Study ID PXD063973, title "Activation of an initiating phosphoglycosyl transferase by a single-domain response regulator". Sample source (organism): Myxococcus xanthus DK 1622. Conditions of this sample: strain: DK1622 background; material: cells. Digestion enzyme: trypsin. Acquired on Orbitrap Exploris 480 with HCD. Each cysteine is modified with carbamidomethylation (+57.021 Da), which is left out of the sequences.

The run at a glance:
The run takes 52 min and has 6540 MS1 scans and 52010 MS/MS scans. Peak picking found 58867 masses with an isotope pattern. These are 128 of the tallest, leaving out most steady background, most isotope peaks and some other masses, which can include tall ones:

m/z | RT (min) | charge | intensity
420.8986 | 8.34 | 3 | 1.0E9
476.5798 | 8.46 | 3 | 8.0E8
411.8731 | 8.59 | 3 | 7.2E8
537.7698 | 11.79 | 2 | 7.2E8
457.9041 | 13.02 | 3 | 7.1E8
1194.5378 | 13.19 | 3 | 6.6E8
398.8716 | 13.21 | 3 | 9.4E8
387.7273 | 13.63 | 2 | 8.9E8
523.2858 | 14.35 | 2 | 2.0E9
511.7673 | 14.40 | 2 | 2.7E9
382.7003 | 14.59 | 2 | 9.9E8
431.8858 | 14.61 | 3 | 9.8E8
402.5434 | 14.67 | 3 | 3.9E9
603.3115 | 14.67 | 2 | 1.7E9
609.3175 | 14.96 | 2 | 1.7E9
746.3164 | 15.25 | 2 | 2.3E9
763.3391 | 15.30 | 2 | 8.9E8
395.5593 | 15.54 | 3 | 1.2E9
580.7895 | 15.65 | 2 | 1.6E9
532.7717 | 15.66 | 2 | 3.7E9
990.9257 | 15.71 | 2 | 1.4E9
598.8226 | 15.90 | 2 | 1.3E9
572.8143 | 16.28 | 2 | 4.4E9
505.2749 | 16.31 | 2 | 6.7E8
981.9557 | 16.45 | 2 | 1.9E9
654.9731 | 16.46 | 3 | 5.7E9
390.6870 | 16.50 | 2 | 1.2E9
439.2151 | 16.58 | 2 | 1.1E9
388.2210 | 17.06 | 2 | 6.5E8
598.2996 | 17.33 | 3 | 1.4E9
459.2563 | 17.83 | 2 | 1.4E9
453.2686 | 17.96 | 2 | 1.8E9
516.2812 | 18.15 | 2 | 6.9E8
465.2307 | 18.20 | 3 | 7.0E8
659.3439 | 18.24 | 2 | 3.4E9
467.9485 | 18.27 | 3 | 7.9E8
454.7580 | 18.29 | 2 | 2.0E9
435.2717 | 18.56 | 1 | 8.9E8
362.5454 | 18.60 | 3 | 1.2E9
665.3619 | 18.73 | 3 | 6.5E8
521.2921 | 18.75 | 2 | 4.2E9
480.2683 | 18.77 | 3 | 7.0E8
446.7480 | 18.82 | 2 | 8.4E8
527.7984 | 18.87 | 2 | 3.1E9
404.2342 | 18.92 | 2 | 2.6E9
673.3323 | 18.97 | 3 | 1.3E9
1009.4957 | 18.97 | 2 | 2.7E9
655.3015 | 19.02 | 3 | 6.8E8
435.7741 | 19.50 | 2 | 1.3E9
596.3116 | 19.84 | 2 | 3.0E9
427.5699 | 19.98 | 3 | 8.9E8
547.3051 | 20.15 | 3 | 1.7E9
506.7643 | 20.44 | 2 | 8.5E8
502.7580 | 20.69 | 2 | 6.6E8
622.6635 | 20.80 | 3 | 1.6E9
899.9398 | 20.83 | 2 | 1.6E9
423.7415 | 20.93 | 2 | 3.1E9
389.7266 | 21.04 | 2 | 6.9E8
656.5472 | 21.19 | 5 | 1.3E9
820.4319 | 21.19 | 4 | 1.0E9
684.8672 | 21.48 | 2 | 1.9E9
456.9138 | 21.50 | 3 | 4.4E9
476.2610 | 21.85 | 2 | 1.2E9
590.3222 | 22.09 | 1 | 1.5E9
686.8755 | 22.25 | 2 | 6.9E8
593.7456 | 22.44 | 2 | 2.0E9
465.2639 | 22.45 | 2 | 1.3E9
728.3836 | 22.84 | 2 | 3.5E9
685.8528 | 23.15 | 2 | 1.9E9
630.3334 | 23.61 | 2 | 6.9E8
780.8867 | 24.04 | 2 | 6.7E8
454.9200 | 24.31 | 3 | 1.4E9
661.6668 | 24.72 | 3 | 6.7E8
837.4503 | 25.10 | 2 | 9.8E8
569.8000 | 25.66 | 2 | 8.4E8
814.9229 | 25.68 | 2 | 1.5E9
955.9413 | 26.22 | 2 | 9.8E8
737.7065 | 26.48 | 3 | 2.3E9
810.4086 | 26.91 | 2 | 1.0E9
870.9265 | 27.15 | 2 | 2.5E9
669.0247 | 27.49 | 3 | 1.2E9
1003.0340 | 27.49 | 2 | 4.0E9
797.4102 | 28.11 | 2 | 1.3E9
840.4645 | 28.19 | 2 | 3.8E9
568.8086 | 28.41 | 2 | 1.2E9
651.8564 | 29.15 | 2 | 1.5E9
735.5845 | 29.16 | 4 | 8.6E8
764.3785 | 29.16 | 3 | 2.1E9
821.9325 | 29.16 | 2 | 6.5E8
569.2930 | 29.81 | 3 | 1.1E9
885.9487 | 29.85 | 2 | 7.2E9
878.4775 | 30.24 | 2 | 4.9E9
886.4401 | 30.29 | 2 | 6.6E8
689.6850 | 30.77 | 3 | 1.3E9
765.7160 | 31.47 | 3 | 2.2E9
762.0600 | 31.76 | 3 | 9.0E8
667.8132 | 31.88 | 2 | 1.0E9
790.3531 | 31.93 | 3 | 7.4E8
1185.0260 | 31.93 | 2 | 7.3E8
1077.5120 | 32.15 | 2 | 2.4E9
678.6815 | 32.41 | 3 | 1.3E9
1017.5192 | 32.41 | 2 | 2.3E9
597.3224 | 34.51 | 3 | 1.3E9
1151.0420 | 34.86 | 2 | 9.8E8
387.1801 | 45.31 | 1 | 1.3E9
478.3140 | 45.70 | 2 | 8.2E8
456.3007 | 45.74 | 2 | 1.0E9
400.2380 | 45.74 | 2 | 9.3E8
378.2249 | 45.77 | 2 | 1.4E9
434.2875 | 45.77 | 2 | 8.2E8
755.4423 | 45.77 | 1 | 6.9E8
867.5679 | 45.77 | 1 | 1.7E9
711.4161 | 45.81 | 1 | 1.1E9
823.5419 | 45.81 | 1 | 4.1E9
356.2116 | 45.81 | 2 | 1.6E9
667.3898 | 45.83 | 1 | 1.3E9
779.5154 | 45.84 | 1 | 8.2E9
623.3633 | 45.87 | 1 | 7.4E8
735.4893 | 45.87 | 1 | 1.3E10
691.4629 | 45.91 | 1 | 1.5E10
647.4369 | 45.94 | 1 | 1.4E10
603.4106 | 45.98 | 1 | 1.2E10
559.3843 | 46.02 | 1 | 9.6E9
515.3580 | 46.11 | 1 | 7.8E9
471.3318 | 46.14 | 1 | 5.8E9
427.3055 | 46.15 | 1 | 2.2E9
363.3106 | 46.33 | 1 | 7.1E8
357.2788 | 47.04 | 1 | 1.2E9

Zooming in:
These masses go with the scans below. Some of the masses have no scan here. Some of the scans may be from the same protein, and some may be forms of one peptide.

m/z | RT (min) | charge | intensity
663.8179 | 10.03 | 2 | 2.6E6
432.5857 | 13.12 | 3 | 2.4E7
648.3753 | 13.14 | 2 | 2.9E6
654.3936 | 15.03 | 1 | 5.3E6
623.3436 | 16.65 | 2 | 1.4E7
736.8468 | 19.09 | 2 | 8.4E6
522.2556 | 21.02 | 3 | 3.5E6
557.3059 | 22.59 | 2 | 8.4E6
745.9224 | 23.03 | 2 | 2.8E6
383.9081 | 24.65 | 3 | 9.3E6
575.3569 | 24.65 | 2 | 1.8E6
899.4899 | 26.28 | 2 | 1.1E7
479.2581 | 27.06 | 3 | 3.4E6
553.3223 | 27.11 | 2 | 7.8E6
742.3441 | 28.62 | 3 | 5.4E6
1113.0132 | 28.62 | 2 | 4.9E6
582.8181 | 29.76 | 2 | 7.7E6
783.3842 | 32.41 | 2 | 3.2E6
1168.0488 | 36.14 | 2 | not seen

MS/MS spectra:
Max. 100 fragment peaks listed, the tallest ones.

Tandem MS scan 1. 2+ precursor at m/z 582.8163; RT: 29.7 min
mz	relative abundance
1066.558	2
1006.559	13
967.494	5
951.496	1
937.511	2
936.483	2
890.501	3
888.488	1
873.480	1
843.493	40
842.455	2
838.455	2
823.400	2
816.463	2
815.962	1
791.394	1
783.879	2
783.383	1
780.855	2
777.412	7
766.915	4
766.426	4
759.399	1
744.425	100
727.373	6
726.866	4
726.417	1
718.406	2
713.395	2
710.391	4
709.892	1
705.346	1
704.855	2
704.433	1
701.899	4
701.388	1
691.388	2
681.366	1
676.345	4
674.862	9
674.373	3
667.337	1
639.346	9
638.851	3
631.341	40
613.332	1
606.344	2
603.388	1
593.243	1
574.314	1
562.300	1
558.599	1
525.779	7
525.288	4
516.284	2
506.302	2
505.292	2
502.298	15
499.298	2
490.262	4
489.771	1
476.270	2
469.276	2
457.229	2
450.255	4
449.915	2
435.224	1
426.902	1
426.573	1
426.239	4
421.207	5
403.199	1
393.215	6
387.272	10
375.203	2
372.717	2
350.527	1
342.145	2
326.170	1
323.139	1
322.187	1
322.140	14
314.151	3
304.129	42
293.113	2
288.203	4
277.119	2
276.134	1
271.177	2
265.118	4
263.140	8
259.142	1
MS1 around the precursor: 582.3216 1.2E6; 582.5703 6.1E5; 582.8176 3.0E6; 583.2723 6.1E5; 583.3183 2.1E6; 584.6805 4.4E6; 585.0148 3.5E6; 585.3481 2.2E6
Interpreted peaks:
288.203 → y2+ +LR
387.272 → y3+ +V
502.298 → y4+ +D
631.341 → y5+ +E
744.425 → y6+ +L
372.717 → y6++
843.493 → y7+ +V
1006.559 → y8+ +Y
322.140 → b3+ +GTY
421.207 → b4+ +V
271.177 → y2-NH3+
613.332 → y5-H2O+
726.417 → y6-H2O+
304.129 → b3-H2O+
403.199 → b4-H2O+
516.284 → b5-H2O+
393.215 → a4+
263.140 → int YV
265.118 → int TY
457.229 → int VLED
Best hit: GTYVLEDVLR (very strong, 99%)
From: Polyketide synthase type I (MXAN_3619, Q1D6B7)

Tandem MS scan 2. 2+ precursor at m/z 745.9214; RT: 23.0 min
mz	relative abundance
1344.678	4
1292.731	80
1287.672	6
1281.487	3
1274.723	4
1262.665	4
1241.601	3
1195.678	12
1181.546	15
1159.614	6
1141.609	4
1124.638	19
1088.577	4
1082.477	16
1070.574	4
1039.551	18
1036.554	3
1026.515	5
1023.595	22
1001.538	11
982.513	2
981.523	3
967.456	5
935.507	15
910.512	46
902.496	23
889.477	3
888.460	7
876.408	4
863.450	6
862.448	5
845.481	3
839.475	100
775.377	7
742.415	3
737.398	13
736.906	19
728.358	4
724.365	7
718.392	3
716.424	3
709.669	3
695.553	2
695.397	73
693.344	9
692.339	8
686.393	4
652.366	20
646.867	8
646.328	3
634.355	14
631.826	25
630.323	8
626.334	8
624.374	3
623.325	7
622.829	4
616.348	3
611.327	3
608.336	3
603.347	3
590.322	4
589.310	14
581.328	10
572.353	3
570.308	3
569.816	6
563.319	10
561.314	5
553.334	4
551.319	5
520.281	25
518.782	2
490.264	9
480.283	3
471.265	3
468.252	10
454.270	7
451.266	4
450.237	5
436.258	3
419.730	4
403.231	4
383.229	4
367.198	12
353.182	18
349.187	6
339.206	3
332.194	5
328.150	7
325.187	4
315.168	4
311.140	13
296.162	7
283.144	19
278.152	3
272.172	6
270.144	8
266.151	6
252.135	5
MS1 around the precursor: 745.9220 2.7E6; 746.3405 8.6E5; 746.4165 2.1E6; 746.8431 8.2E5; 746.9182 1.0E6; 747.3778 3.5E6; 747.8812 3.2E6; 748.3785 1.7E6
Interpreted peaks:
272.172 → y2+ +PR
471.265 → y4+ +AQ
742.415 → y7+ +SAL
839.475 → y8+ +P
910.512 → y9+ +A
1023.595 → y10+ +L
1124.638 → y11+ +T
1195.678 → y12+ +A
1292.731 → y13+ +P
646.867 → y13++
695.397 → y14++ +P
296.162 → b3+ +TPP
367.198 → b4+ +A
468.252 → b5+ +T
581.328 → b6+ +L
652.366 → b7+ +A
1274.723 → y13-H2O+
686.393 → y14-H2O++
278.152 → b3-H2O+
349.187 → b4-H2O+
450.237 → b5-H2O+
563.319 → b6-H2O+
634.355 → b7-H2O+
889.477 → b10-H2O+
553.334 → a6+
624.374 → a7+
736.906 → precursor-H2O++
737.398 → precursor-NH3++
252.135 → int PAT-H2O
266.151 → int PPA
270.144 → int PAT
383.229 → int PATL
480.283 → int PPATL
551.319 → int PPATLA
Best hit: TPPATLAPSALAQPR (very strong, 99%)
From: Polyketide synthase type I (MXAN_3619, Q1D6B7)

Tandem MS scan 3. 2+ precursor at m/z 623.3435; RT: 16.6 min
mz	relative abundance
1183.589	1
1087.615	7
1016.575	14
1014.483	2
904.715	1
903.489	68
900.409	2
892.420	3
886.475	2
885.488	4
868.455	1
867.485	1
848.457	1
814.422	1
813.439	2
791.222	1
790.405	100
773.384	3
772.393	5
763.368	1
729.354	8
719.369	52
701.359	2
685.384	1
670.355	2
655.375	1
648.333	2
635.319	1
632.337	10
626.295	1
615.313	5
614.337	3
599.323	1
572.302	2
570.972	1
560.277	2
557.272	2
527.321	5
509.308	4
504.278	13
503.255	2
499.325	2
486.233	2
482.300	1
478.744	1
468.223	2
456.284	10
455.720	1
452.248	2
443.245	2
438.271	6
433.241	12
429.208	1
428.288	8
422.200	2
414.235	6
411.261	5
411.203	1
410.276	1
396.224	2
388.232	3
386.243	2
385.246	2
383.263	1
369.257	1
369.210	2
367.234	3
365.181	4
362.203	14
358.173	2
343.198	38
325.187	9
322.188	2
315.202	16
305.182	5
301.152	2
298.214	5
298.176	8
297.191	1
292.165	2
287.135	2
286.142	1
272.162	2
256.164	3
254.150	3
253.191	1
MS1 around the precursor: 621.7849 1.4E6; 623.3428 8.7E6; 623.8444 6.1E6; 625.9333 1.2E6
Interpreted peaks:
305.182 → y3+ +ASK
362.203 → y4+ +G
433.241 → y5+ +A
504.278 → y6+ +A
632.337 → y7+ +Q
719.369 → y8+ +S
790.405 → y9+ +A
903.489 → y10+ +L
452.248 → y10++
1016.575 → y11+ +L
1087.615 → y12+ +A
343.198 → b4+
456.284 → b5+ +L
527.321 → b6+ +A
813.439 → b9+ +SQA
615.313 → y7-NH3+
701.359 → y8-H2O+
772.393 → y9-H2O+
773.384 → y9-NH3+
885.488 → y10-H2O+
443.245 → y10-H2O++
325.187 → b4-H2O+
438.271 → b5-H2O+
509.308 → b6-H2O+
315.202 → a4+
428.288 → a5+
499.325 → a6+
614.337 → precursor-H2O++
254.150 → int LAS-H2O
256.164 → int AAL
272.162 → int LAS
287.135 → int ASQ
298.214 → int ALL
358.173 → int ASQA
385.246 → int LLAS
Best hit: SAALLASQAAGASK (very strong, 99%)
From: Polyketide synthase type I (MXAN_3619, Q1D6B7)

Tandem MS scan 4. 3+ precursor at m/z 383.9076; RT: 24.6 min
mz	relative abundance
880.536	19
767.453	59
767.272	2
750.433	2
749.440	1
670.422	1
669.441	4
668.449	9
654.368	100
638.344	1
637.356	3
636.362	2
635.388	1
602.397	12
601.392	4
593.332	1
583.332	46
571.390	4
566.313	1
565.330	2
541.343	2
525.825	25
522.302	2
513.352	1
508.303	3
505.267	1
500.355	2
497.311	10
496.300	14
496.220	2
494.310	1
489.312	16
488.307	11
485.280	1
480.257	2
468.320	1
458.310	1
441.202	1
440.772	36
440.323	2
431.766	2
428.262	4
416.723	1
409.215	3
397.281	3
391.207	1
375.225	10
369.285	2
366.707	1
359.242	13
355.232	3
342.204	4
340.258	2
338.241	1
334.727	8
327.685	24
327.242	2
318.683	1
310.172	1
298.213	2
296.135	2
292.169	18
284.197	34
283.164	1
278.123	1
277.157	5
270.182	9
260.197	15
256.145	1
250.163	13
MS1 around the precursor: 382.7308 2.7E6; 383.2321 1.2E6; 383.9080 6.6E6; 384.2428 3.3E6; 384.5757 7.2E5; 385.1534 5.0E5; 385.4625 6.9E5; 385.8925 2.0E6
Interpreted peaks:
359.242 → y3+ +LAR
496.300 → y4+ +H
583.332 → y5+ +S
292.169 → y5++
654.368 → y6+ +A
327.685 → y6++
767.453 → y7+ +L
880.536 → y8+ +L
440.772 → y8++
497.311 → y9++ +L
525.825 → y10++ +G
270.182 → b3+ +VGL
488.307 → b10++
283.164 → y5-H2O++
636.362 → y6-H2O+
318.683 → y6-H2O++
749.440 → y7-H2O+
750.433 → y7-NH3+
375.225 → y7-H2O++
431.766 → y8-H2O++
278.123 → int ASH-H2O
284.197 → int GLL
296.135 → int ASH
298.213 → int LLA
340.258 → int LLL
397.281 → int GLLL
Best hit: VGLLLASHLAR (very strong, 99%)
From: Polyketide synthase type I (MXAN_3619, Q1D6B7)

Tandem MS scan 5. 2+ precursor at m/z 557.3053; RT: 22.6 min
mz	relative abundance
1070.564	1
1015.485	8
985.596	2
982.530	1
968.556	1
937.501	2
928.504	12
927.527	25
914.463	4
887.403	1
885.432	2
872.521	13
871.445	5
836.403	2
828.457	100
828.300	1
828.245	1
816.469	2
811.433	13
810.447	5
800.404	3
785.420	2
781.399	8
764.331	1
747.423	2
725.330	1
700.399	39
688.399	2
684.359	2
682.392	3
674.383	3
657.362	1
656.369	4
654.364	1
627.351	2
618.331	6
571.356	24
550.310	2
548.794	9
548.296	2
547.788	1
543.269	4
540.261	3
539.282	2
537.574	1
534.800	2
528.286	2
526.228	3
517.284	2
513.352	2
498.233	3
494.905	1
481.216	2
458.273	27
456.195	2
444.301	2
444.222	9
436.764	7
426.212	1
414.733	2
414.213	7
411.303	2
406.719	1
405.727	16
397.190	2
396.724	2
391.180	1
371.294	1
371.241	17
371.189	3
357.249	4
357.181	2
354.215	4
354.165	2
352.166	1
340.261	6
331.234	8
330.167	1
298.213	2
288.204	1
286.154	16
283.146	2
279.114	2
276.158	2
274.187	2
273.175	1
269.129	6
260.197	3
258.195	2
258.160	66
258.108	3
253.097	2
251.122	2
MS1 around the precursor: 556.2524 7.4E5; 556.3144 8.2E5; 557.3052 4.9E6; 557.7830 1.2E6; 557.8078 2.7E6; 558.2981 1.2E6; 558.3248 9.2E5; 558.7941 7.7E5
Interpreted peaks:
274.187 → y2+ +VR
371.241 → y3+ +P
458.273 → y4+ +S
571.356 → y5+ +L
700.399 → y6+ +E
828.457 → y7+ +Q
414.733 → y7++
927.527 → y8+ +V
286.154 → b2+ +WV
414.213 → b3+ +Q
354.215 → y3-NH3+
682.392 → y6-H2O+
810.447 → y7-H2O+
811.433 → y7-NH3+
405.727 → y7-H2O++
397.190 → b3-NH3+
526.228 → b4-NH3+
258.160 → a2+
548.296 → precursor-H2O++
548.794 → precursor-NH3++
258.108 → int QE
330.167 → int ELS
Best hit: WVQELSPVR (very strong, 99%)
From: Polyketide synthase type I (MXAN_3619, Q1D6B7)

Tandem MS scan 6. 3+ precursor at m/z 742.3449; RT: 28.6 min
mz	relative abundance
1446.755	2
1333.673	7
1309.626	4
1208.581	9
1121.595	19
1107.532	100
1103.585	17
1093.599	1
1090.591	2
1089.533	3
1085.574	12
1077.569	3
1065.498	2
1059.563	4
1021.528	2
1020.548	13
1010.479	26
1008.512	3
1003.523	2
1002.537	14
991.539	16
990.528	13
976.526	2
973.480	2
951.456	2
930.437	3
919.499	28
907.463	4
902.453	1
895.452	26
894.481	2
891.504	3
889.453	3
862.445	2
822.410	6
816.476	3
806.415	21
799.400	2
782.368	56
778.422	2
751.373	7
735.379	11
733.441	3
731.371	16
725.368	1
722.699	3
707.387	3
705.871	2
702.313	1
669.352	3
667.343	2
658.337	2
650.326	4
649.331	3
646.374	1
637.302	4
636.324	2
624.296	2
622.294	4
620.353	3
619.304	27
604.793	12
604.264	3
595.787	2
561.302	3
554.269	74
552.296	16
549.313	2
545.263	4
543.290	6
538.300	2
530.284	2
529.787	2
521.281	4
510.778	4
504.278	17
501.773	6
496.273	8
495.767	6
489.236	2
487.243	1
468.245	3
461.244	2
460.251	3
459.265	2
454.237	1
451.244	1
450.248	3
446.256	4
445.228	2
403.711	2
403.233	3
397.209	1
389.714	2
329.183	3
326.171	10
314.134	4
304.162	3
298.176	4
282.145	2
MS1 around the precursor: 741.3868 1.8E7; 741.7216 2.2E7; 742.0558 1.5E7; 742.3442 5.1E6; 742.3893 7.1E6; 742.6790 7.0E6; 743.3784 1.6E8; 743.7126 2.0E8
Interpreted peaks:
450.248 → y3+ +FQR
521.281 → y4+ +A
650.326 → y5+ +E
751.373 → y6+ +T
822.410 → y7+ +A
951.456 → y8+ +E
1065.498 → y9+ +N
468.245 → b5+
799.400 → b8+ +PYA
930.437 → b9+ +M
Best hit: APGLEPYAMTENEATEAFQR (strong, 90%)
From: Polyketide synthase type I (MXAN_3619, Q1D6B7)

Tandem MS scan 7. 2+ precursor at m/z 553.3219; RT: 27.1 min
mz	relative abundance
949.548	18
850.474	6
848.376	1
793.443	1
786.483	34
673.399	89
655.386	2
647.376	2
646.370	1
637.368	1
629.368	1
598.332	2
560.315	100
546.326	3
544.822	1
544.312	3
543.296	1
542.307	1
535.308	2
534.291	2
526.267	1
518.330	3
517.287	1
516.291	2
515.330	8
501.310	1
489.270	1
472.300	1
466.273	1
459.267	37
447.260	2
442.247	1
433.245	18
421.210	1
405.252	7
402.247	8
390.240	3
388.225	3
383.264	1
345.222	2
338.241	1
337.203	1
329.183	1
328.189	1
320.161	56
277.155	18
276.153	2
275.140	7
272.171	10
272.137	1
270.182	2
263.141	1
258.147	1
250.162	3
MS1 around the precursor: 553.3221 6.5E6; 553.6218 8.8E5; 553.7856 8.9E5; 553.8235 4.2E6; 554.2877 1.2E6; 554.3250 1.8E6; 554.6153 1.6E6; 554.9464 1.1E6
Interpreted peaks:
345.222 → y3+ +LGR
402.247 → y4+ +G
459.267 → y5+ +G
560.315 → y6+ +T
673.399 → y7+ +I
337.203 → y7++
786.483 → y8+ +L
949.548 → y9+ +Y
320.161 → b3+ +GVY
433.245 → b4+ +L
546.326 → b5+ +I
647.376 → b6+ +T
542.307 → y6-H2O+
655.386 → y7-H2O+
466.273 → y9-H2O++
629.368 → b6-H2O+
405.252 → a4+
518.330 → a5+
544.312 → precursor-H2O++
263.141 → int VY
277.155 → int YL
329.183 → int ITGG
390.240 → int YLI
Best hit: GVYLITGGLGR (very strong, 99%)
From: Polyketide synthase type I (MXAN_3619, Q1D6B7)

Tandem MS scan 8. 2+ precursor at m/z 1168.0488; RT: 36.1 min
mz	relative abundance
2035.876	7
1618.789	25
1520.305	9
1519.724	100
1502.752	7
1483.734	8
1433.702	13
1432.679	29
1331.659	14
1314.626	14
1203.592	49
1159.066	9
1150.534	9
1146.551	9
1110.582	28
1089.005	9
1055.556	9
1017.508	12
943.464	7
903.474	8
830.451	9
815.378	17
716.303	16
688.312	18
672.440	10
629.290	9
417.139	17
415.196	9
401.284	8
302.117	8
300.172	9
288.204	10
Interpreted peaks:
288.204 → y2+ +IR
401.284 → y3+ +L
672.440 → y6+ +ASL
1017.508 → y9+ +DDD
1146.551 → y10+ +E
1203.592 → y11+ +G
1331.659 → y12+ +Q
1432.679 → y13+ +T
1519.724 → y14+ +S
1618.789 → y15+ +V
300.172 → b2+ +LW
415.196 → b3+ +D
716.303 → b5+ +DW
815.378 → b6+ +V
1314.626 → y12-NH3+
688.312 → a5+
417.139 → int WDD
Best hit: LWDDWVSTQGEDDDASLLIR at M+1 (very strong, 99%)
From: Polyketide synthase type I (MXAN_3619, Q1D6B7)

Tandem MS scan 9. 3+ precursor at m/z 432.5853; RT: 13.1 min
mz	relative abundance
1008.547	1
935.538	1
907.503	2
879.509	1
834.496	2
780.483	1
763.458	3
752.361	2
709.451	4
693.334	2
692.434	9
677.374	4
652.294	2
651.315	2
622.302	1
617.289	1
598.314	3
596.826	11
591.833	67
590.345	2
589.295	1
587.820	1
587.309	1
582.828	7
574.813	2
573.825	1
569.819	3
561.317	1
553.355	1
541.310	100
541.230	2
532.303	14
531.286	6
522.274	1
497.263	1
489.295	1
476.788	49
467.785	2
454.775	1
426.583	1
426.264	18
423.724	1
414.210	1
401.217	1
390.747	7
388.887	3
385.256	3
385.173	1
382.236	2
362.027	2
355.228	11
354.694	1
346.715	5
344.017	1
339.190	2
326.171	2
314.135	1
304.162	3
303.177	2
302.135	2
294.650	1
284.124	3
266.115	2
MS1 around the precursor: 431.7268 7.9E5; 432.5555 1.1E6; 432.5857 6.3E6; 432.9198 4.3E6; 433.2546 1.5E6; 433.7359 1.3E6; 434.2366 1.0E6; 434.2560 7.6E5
Interpreted peaks:
385.256 → y3+ +PLR
709.451 → y6+ +PAR
355.228 → y6++
780.483 → y7+ +A
390.747 → y7++
426.264 → y8++ +A
476.788 → y9++ +T
541.310 → y10++ +E
591.833 → y11++ +T
587.309 → b6+
1008.547 → b10+
561.317 → b11++ +L
346.715 → y6-NH3++
763.458 → y7-NH3+
382.236 → y7-NH3++
834.496 → y8-NH3+
935.538 → y9-NH3+
467.785 → y9-H2O++
532.303 → y10-H2O++
582.828 → y11-H2O++
326.171 → b3-H2O+
426.583 → precursor-H2O+++
284.124 → int ETA-H2O
302.135 → int ETA
Best hit: LTETAAPARPLR (very strong, 99%)
From: Polyketide synthase type I (MXAN_3619, Q1D6B7)

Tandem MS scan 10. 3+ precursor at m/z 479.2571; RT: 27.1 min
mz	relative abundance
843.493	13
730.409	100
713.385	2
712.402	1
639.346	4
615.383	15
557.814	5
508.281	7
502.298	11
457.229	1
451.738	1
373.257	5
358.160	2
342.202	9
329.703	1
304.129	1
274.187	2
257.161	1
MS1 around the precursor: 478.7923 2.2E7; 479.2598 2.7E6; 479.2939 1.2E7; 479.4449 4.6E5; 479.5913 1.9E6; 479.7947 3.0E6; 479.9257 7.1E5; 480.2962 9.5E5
Interpreted peaks:
329.703 → y5++
451.738 → y7++ +ED
508.281 → y8++ +L
557.814 → y9++ +V
639.346 → y10++ +Y
304.129 → b3-H2O+
Best hit: GTYVLEDVLRDR (strong, 90%)
From: Polyketide synthase type I (MXAN_3619, Q1D6B7)
Apparently also in the isolation window: LIDLEVVR/2 at m/z 478.79, with y2+ 274.187, b3+ 342.202, y3+ 373.257, y4+ 502.298, y5+ 615.383, y6+ 730.409, y7+ 843.493

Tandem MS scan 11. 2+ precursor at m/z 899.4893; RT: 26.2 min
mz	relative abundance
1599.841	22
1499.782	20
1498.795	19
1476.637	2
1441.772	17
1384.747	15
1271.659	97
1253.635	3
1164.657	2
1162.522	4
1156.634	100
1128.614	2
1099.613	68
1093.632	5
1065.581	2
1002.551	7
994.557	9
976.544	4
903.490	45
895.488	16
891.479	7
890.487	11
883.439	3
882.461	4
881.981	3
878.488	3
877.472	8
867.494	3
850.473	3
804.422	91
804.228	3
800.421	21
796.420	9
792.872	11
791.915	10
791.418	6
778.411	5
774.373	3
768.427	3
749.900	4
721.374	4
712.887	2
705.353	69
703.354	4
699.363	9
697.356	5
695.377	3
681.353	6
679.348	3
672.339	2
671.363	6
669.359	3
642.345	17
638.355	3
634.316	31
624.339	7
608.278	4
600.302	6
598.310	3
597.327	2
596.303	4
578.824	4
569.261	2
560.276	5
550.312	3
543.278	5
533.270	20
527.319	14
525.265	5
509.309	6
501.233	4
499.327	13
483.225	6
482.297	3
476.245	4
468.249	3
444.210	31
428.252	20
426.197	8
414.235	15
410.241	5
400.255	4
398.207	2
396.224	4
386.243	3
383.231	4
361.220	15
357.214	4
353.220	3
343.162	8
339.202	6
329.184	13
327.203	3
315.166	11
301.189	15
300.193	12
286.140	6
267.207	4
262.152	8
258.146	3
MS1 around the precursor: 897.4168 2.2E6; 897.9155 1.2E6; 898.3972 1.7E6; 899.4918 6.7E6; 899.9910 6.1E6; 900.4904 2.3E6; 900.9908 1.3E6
Interpreted peaks:
262.152 → y2+ +SR
361.220 → y3+ +V
476.245 → y4+ +D
533.270 → y5+ +G
634.316 → y6+ +T
705.353 → y7+ +A
804.422 → y8+ +V
903.490 → y9+ +V
1002.551 → y10+ +V
1099.613 → y11+ +P
550.312 → y11++
1156.634 → y12+ +G
578.824 → y12++
1271.659 → y13+ +D
1384.747 → y14+ +L
1441.772 → y15+ +G
1498.795 → y16+ +G
749.900 → y16++
1599.841 → y17+ +T
800.421 → y17++
300.193 → b3+ +VVT
357.214 → b4+ +G
414.235 → b5+ +G
527.319 → b6+ +L
642.345 → b7+ +D
699.363 → b8+ +G
796.420 → b9+ +P
895.488 → b10+ +V
994.557 → b11+ +V
1093.632 → b12+ +V
1164.657 → b13+ +A
791.418 → y17-H2O++
791.915 → y17-NH3++
339.202 → b4-H2O+
396.224 → b5-H2O+
509.309 → b6-H2O+
624.339 → b7-H2O+
681.353 → b8-H2O+
778.411 → b9-H2O+
877.472 → b10-H2O+
976.544 → b11-H2O+
386.243 → a5+
499.327 → a6+
768.427 → a9+
867.494 → a10+
890.487 → precursor-H2O++
258.146 → int VTG
286.140 → int GLD
315.166 → int VTGG
329.184 → int TGGL
343.162 → int GGLD
353.220 → int GPVV
Best hit: VVTGGLDGPVVVATGDVSR (very strong, 99%)
From: Polyketide synthase type I (MXAN_3619, Q1D6B7)

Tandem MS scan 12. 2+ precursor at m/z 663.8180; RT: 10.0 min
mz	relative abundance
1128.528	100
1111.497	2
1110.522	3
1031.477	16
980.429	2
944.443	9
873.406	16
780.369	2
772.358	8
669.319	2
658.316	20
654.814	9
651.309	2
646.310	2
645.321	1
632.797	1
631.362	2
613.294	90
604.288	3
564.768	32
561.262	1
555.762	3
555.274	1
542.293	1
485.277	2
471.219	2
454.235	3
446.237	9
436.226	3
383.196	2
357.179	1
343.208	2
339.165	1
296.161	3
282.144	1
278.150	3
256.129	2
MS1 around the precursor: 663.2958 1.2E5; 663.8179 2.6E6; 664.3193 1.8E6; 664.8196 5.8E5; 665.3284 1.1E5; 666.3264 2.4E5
Interpreted peaks:
446.237 → y4+
561.262 → y5+ +D
658.316 → y6+ +P
772.358 → y7+ +N
873.406 → y8+ +T
944.443 → y9+ +A
1031.477 → y10+ +S
1128.528 → y11+ +P
564.768 → y11++
613.294 → y12++ +P
296.161 → b3+ +TPP
383.196 → b4+ +S
555.274 → b6+ +AT
669.319 → b7+ +N
1110.522 → y11-H2O+
1111.497 → y11-NH3+
555.762 → y11-H2O++
604.288 → y12-H2O++
278.150 → b3-H2O+
651.309 → b7-H2O+
654.814 → precursor-H2O++
256.129 → int PSA
282.144 → int PPS
357.179 → int PSAT
471.219 → int PSATN
Best hit: TPPSATNPDAEAR (very strong, 99%)
From: Polyketide synthase type I (MXAN_3619, Q1D6B7)

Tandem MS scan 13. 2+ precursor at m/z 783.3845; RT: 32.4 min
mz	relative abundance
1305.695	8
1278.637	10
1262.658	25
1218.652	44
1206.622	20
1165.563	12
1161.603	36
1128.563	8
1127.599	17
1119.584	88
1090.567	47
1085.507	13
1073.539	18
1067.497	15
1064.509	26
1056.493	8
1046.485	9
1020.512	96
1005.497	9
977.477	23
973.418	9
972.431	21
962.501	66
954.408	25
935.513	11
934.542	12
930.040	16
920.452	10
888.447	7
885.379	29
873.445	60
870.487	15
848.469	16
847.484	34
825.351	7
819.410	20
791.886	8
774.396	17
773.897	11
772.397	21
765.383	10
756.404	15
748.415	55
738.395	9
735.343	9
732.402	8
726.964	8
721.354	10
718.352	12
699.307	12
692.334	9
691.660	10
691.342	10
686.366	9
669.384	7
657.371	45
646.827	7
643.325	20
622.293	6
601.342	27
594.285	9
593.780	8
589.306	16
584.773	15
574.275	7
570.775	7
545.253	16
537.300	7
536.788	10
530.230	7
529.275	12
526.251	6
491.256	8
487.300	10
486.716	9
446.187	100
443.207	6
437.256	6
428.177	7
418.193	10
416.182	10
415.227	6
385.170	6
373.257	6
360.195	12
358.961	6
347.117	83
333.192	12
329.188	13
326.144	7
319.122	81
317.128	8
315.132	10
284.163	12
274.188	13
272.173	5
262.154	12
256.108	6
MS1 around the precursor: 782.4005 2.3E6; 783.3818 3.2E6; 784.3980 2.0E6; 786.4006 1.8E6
Interpreted peaks:
262.154 → y2+ +SR
333.192 → y3+ +A
657.371 → y7+
329.188 → y7++
772.397 → y8+ +D
873.445 → y9+ +T
1020.512 → y10+ +F
1119.584 → y11+ +V
1218.652 → y12+ +V
347.117 → b2+ +CW
446.187 → b3+ +V
545.253 → b4+ +V
428.177 → b3-H2O+
319.122 → a2+
418.193 → a3+
Best hit: CWVVFTDGGPLASR at M+1 (very strong, 99%)
From: Polyketide synthase type I (MXAN_3619, Q1D6B7)

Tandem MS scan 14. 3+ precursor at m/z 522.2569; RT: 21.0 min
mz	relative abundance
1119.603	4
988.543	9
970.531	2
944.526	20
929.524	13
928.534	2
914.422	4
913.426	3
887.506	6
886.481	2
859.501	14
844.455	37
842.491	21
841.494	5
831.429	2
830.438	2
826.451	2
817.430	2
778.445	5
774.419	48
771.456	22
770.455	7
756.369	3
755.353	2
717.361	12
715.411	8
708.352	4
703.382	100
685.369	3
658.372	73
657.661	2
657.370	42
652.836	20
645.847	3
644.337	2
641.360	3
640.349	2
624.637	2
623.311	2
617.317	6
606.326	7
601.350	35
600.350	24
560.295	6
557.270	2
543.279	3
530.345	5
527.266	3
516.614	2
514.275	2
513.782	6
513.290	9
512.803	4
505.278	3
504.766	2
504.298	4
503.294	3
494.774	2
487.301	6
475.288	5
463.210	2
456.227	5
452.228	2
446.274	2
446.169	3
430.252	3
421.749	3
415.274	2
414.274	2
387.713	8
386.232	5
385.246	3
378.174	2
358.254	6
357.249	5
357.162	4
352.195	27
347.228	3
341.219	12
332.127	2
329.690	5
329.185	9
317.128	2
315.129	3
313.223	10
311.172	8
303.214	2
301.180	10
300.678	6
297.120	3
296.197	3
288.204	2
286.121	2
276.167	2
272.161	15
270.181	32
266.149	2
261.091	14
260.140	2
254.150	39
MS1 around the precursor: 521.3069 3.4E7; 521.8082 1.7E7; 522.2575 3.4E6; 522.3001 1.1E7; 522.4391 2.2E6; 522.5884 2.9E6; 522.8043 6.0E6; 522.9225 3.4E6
Interpreted peaks:
446.274 → y4+
600.350 → y6+ +GP
300.678 → y6++
657.370 → y7+ +G
329.185 → y7++
560.295 → y11++
640.349 → y7-NH3+
Best hit: CWVVFTDGGPLASR (strong, 85%)
From: Polyketide synthase type I (MXAN_3619, Q1D6B7)
Apparently also in the isolation window: LSALGPGGLTR/2 at m/z 521.31, with b3+ 272.161, y2+ 276.167, b4+ 385.246, y5+ 503.294, y8+ 770.455, y9+ 841.494

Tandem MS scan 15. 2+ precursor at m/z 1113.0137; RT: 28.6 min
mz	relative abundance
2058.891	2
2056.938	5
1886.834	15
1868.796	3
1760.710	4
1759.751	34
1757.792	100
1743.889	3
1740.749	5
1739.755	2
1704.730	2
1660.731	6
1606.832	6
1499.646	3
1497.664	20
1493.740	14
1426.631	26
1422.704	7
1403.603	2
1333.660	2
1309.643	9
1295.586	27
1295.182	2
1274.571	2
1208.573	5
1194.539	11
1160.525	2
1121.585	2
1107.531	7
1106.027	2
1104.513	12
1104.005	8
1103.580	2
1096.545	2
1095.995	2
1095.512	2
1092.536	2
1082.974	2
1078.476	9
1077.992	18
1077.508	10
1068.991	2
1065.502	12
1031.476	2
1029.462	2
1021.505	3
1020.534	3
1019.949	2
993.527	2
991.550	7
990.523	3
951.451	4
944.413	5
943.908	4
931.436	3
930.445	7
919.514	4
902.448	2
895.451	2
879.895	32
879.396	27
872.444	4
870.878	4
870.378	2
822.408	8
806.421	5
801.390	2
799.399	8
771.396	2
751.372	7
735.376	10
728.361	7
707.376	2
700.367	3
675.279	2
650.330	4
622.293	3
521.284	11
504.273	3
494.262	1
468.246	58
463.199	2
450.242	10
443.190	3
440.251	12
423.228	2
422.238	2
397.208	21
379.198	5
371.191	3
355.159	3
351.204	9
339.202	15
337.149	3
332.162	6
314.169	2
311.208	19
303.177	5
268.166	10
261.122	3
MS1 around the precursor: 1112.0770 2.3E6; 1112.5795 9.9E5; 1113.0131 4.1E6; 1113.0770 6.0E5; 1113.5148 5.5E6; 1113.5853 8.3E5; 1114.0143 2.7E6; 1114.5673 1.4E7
Same neutral mass as scan 6, in a different charge state and at about the same time. Shared peaks include that scan's b9+, y3+, y4+, y5+, y6+, y7+, y8+ and y9+.
Interpreted peaks:
303.177 → y2+ +QR
450.242 → y3+ +F
521.284 → y4+ +A
650.330 → y5+ +E
751.372 → y6+ +T
822.408 → y7+ +A
951.451 → y8+ +E
1065.502 → y9+ +N
1194.539 → y10+ +E
1295.586 → y11+ +T
1426.631 → y12+ +M
1497.664 → y13+ +A
1660.731 → y14+ +Y
1757.792 → y15+ +P
879.396 → y15++
1886.834 → y16+ +E
943.908 → y16++
2056.938 → y18+ +GL
1077.508 → y19++ +P
339.202 → b4+
468.246 → b5+ +E
728.361 → b7+ +PY
799.399 → b8+ +A
930.445 → b9+ +M
1031.476 → b10+ +T
1160.525 → b11+ +E
1274.571 → b12+ +N
1403.603 → b13+ +E
1704.730 → b16+ +ATE
1739.755 → y15-H2O+
1740.749 → y15-NH3+
870.378 → y15-H2O++
870.878 → y15-NH3++
1868.796 → y16-H2O+
1019.949 → y18-H2O++
1068.991 → y19-NH3++
311.208 → a4+
440.251 → a5+
700.367 → a7+
902.448 → a9+
1104.005 → precursor-H2O++
1104.513 → precursor-NH3++
261.122 → int PY
268.166 → int PGL
332.162 → int PYA
397.208 → int PGLE
463.199 → int PYAM
494.262 → int PGLEP
879.895 → y15++ isotope
944.413 → y16++ isotope
Best hit: APGLEPYAMTENEATEAFQR (very strong, 99%)
From: Polyketide synthase type I (MXAN_3619, Q1D6B7)

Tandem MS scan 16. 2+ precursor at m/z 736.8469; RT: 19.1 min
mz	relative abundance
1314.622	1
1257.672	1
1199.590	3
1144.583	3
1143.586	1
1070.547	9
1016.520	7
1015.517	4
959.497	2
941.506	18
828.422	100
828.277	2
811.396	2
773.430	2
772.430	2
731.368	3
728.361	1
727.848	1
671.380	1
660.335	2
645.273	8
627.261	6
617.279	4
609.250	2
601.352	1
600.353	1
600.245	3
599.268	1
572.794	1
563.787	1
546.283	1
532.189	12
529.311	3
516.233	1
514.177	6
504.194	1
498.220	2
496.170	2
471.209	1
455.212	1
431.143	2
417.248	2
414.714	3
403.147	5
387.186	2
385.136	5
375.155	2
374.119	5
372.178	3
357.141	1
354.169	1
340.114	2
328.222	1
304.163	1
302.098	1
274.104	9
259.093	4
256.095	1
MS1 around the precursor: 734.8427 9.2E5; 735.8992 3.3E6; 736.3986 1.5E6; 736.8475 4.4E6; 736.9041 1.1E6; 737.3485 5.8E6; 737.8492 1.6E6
Interpreted peaks:
304.163 → y2+ +ER
417.248 → y3+ +L
660.335 → y5+ +NE
731.368 → y6+ +A
828.422 → y7+ +P
414.714 → y7++
941.506 → y8+ +L
1070.547 → y9+ +E
1199.590 → y10+ +E
1314.622 → y11+ +D
274.104 → b3+ +TGD
403.147 → b4+ +E
532.189 → b5+ +E
645.273 → b6+ +L
811.396 → y7-NH3+
256.095 → b3-H2O+
385.136 → b4-H2O+
514.177 → b5-H2O+
627.261 → b6-H2O+
504.194 → a5+
617.279 → a6+
727.848 → precursor-H2O++
259.093 → int EE
302.098 → int GDE
372.178 → int EEL
374.119 → int DEE
431.143 → int GDEE
Best hit: TGDEELPANELER (very strong, 99%)
From: Polyketide synthase type I (MXAN_3619, Q1D6B7)
Apparently also in the isolation window: TLLQGGETAAPGTVR/2 at m/z 735.90, with b3+ 328.222, y5+ 529.311, y7+ 671.380, y8+ 772.430, y11+ 1015.517

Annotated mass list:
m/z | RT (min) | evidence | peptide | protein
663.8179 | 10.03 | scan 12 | TPPSATNPDAEAR | Polyketide synthase type I (Q1D6B7)
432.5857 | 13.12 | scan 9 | LTETAAPARPLR | Polyketide synthase type I (Q1D6B7)
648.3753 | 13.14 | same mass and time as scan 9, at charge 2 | LTETAAPARPLR | Polyketide synthase type I (Q1D6B7)
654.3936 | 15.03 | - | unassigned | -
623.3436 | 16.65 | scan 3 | SAALLASQAAGASK | Polyketide synthase type I (Q1D6B7)
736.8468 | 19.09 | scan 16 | TGDEELPANELER | Polyketide synthase type I (Q1D6B7)
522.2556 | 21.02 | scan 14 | CWVVFTDGGPLASR | Polyketide synthase type I (Q1D6B7)
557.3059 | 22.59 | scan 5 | WVQELSPVR | Polyketide synthase type I (Q1D6B7)
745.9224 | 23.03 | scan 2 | TPPATLAPSALAQPR | Polyketide synthase type I (Q1D6B7)
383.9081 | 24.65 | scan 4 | VGLLLASHLAR | Polyketide synthase type I (Q1D6B7)
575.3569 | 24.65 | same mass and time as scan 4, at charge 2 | VGLLLASHLAR | Polyketide synthase type I (Q1D6B7)
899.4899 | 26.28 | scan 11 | VVTGGLDGPVVVATGDVSR | Polyketide synthase type I (Q1D6B7)
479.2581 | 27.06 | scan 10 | GTYVLEDVLRDR | Polyketide synthase type I (Q1D6B7)
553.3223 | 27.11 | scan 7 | GVYLITGGLGR | Polyketide synthase type I (Q1D6B7)
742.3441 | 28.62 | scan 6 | APGLEPYAMTENEATEAFQR | Polyketide synthase type I (Q1D6B7)
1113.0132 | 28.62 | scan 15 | APGLEPYAMTENEATEAFQR | Polyketide synthase type I (Q1D6B7)
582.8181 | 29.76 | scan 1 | GTYVLEDVLR | Polyketide synthase type I (Q1D6B7)
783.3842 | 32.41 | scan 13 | CWVVFTDGGPLASR at M+1 | Polyketide synthase type I (Q1D6B7)
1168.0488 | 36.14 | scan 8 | LWDDWVSTQGEDDDASLLIR at M+1 | Polyketide synthase type I (Q1D6B7)

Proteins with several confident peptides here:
- Scans 1, 2, 3, 4, 5, 6, 7, 8, 9, 10, 11, 12, 13, 14, 15 and 16: 14 peptides of Polyketide synthase type I (MXAN_3619, Q1D6B7). These scans cover residues 933-946, 962-990, 1174-1194, 1197-1218, 1237-1256, 1312-1324, 1331-1342, 1406-1444 and 1465-1477 of its 1580 residues.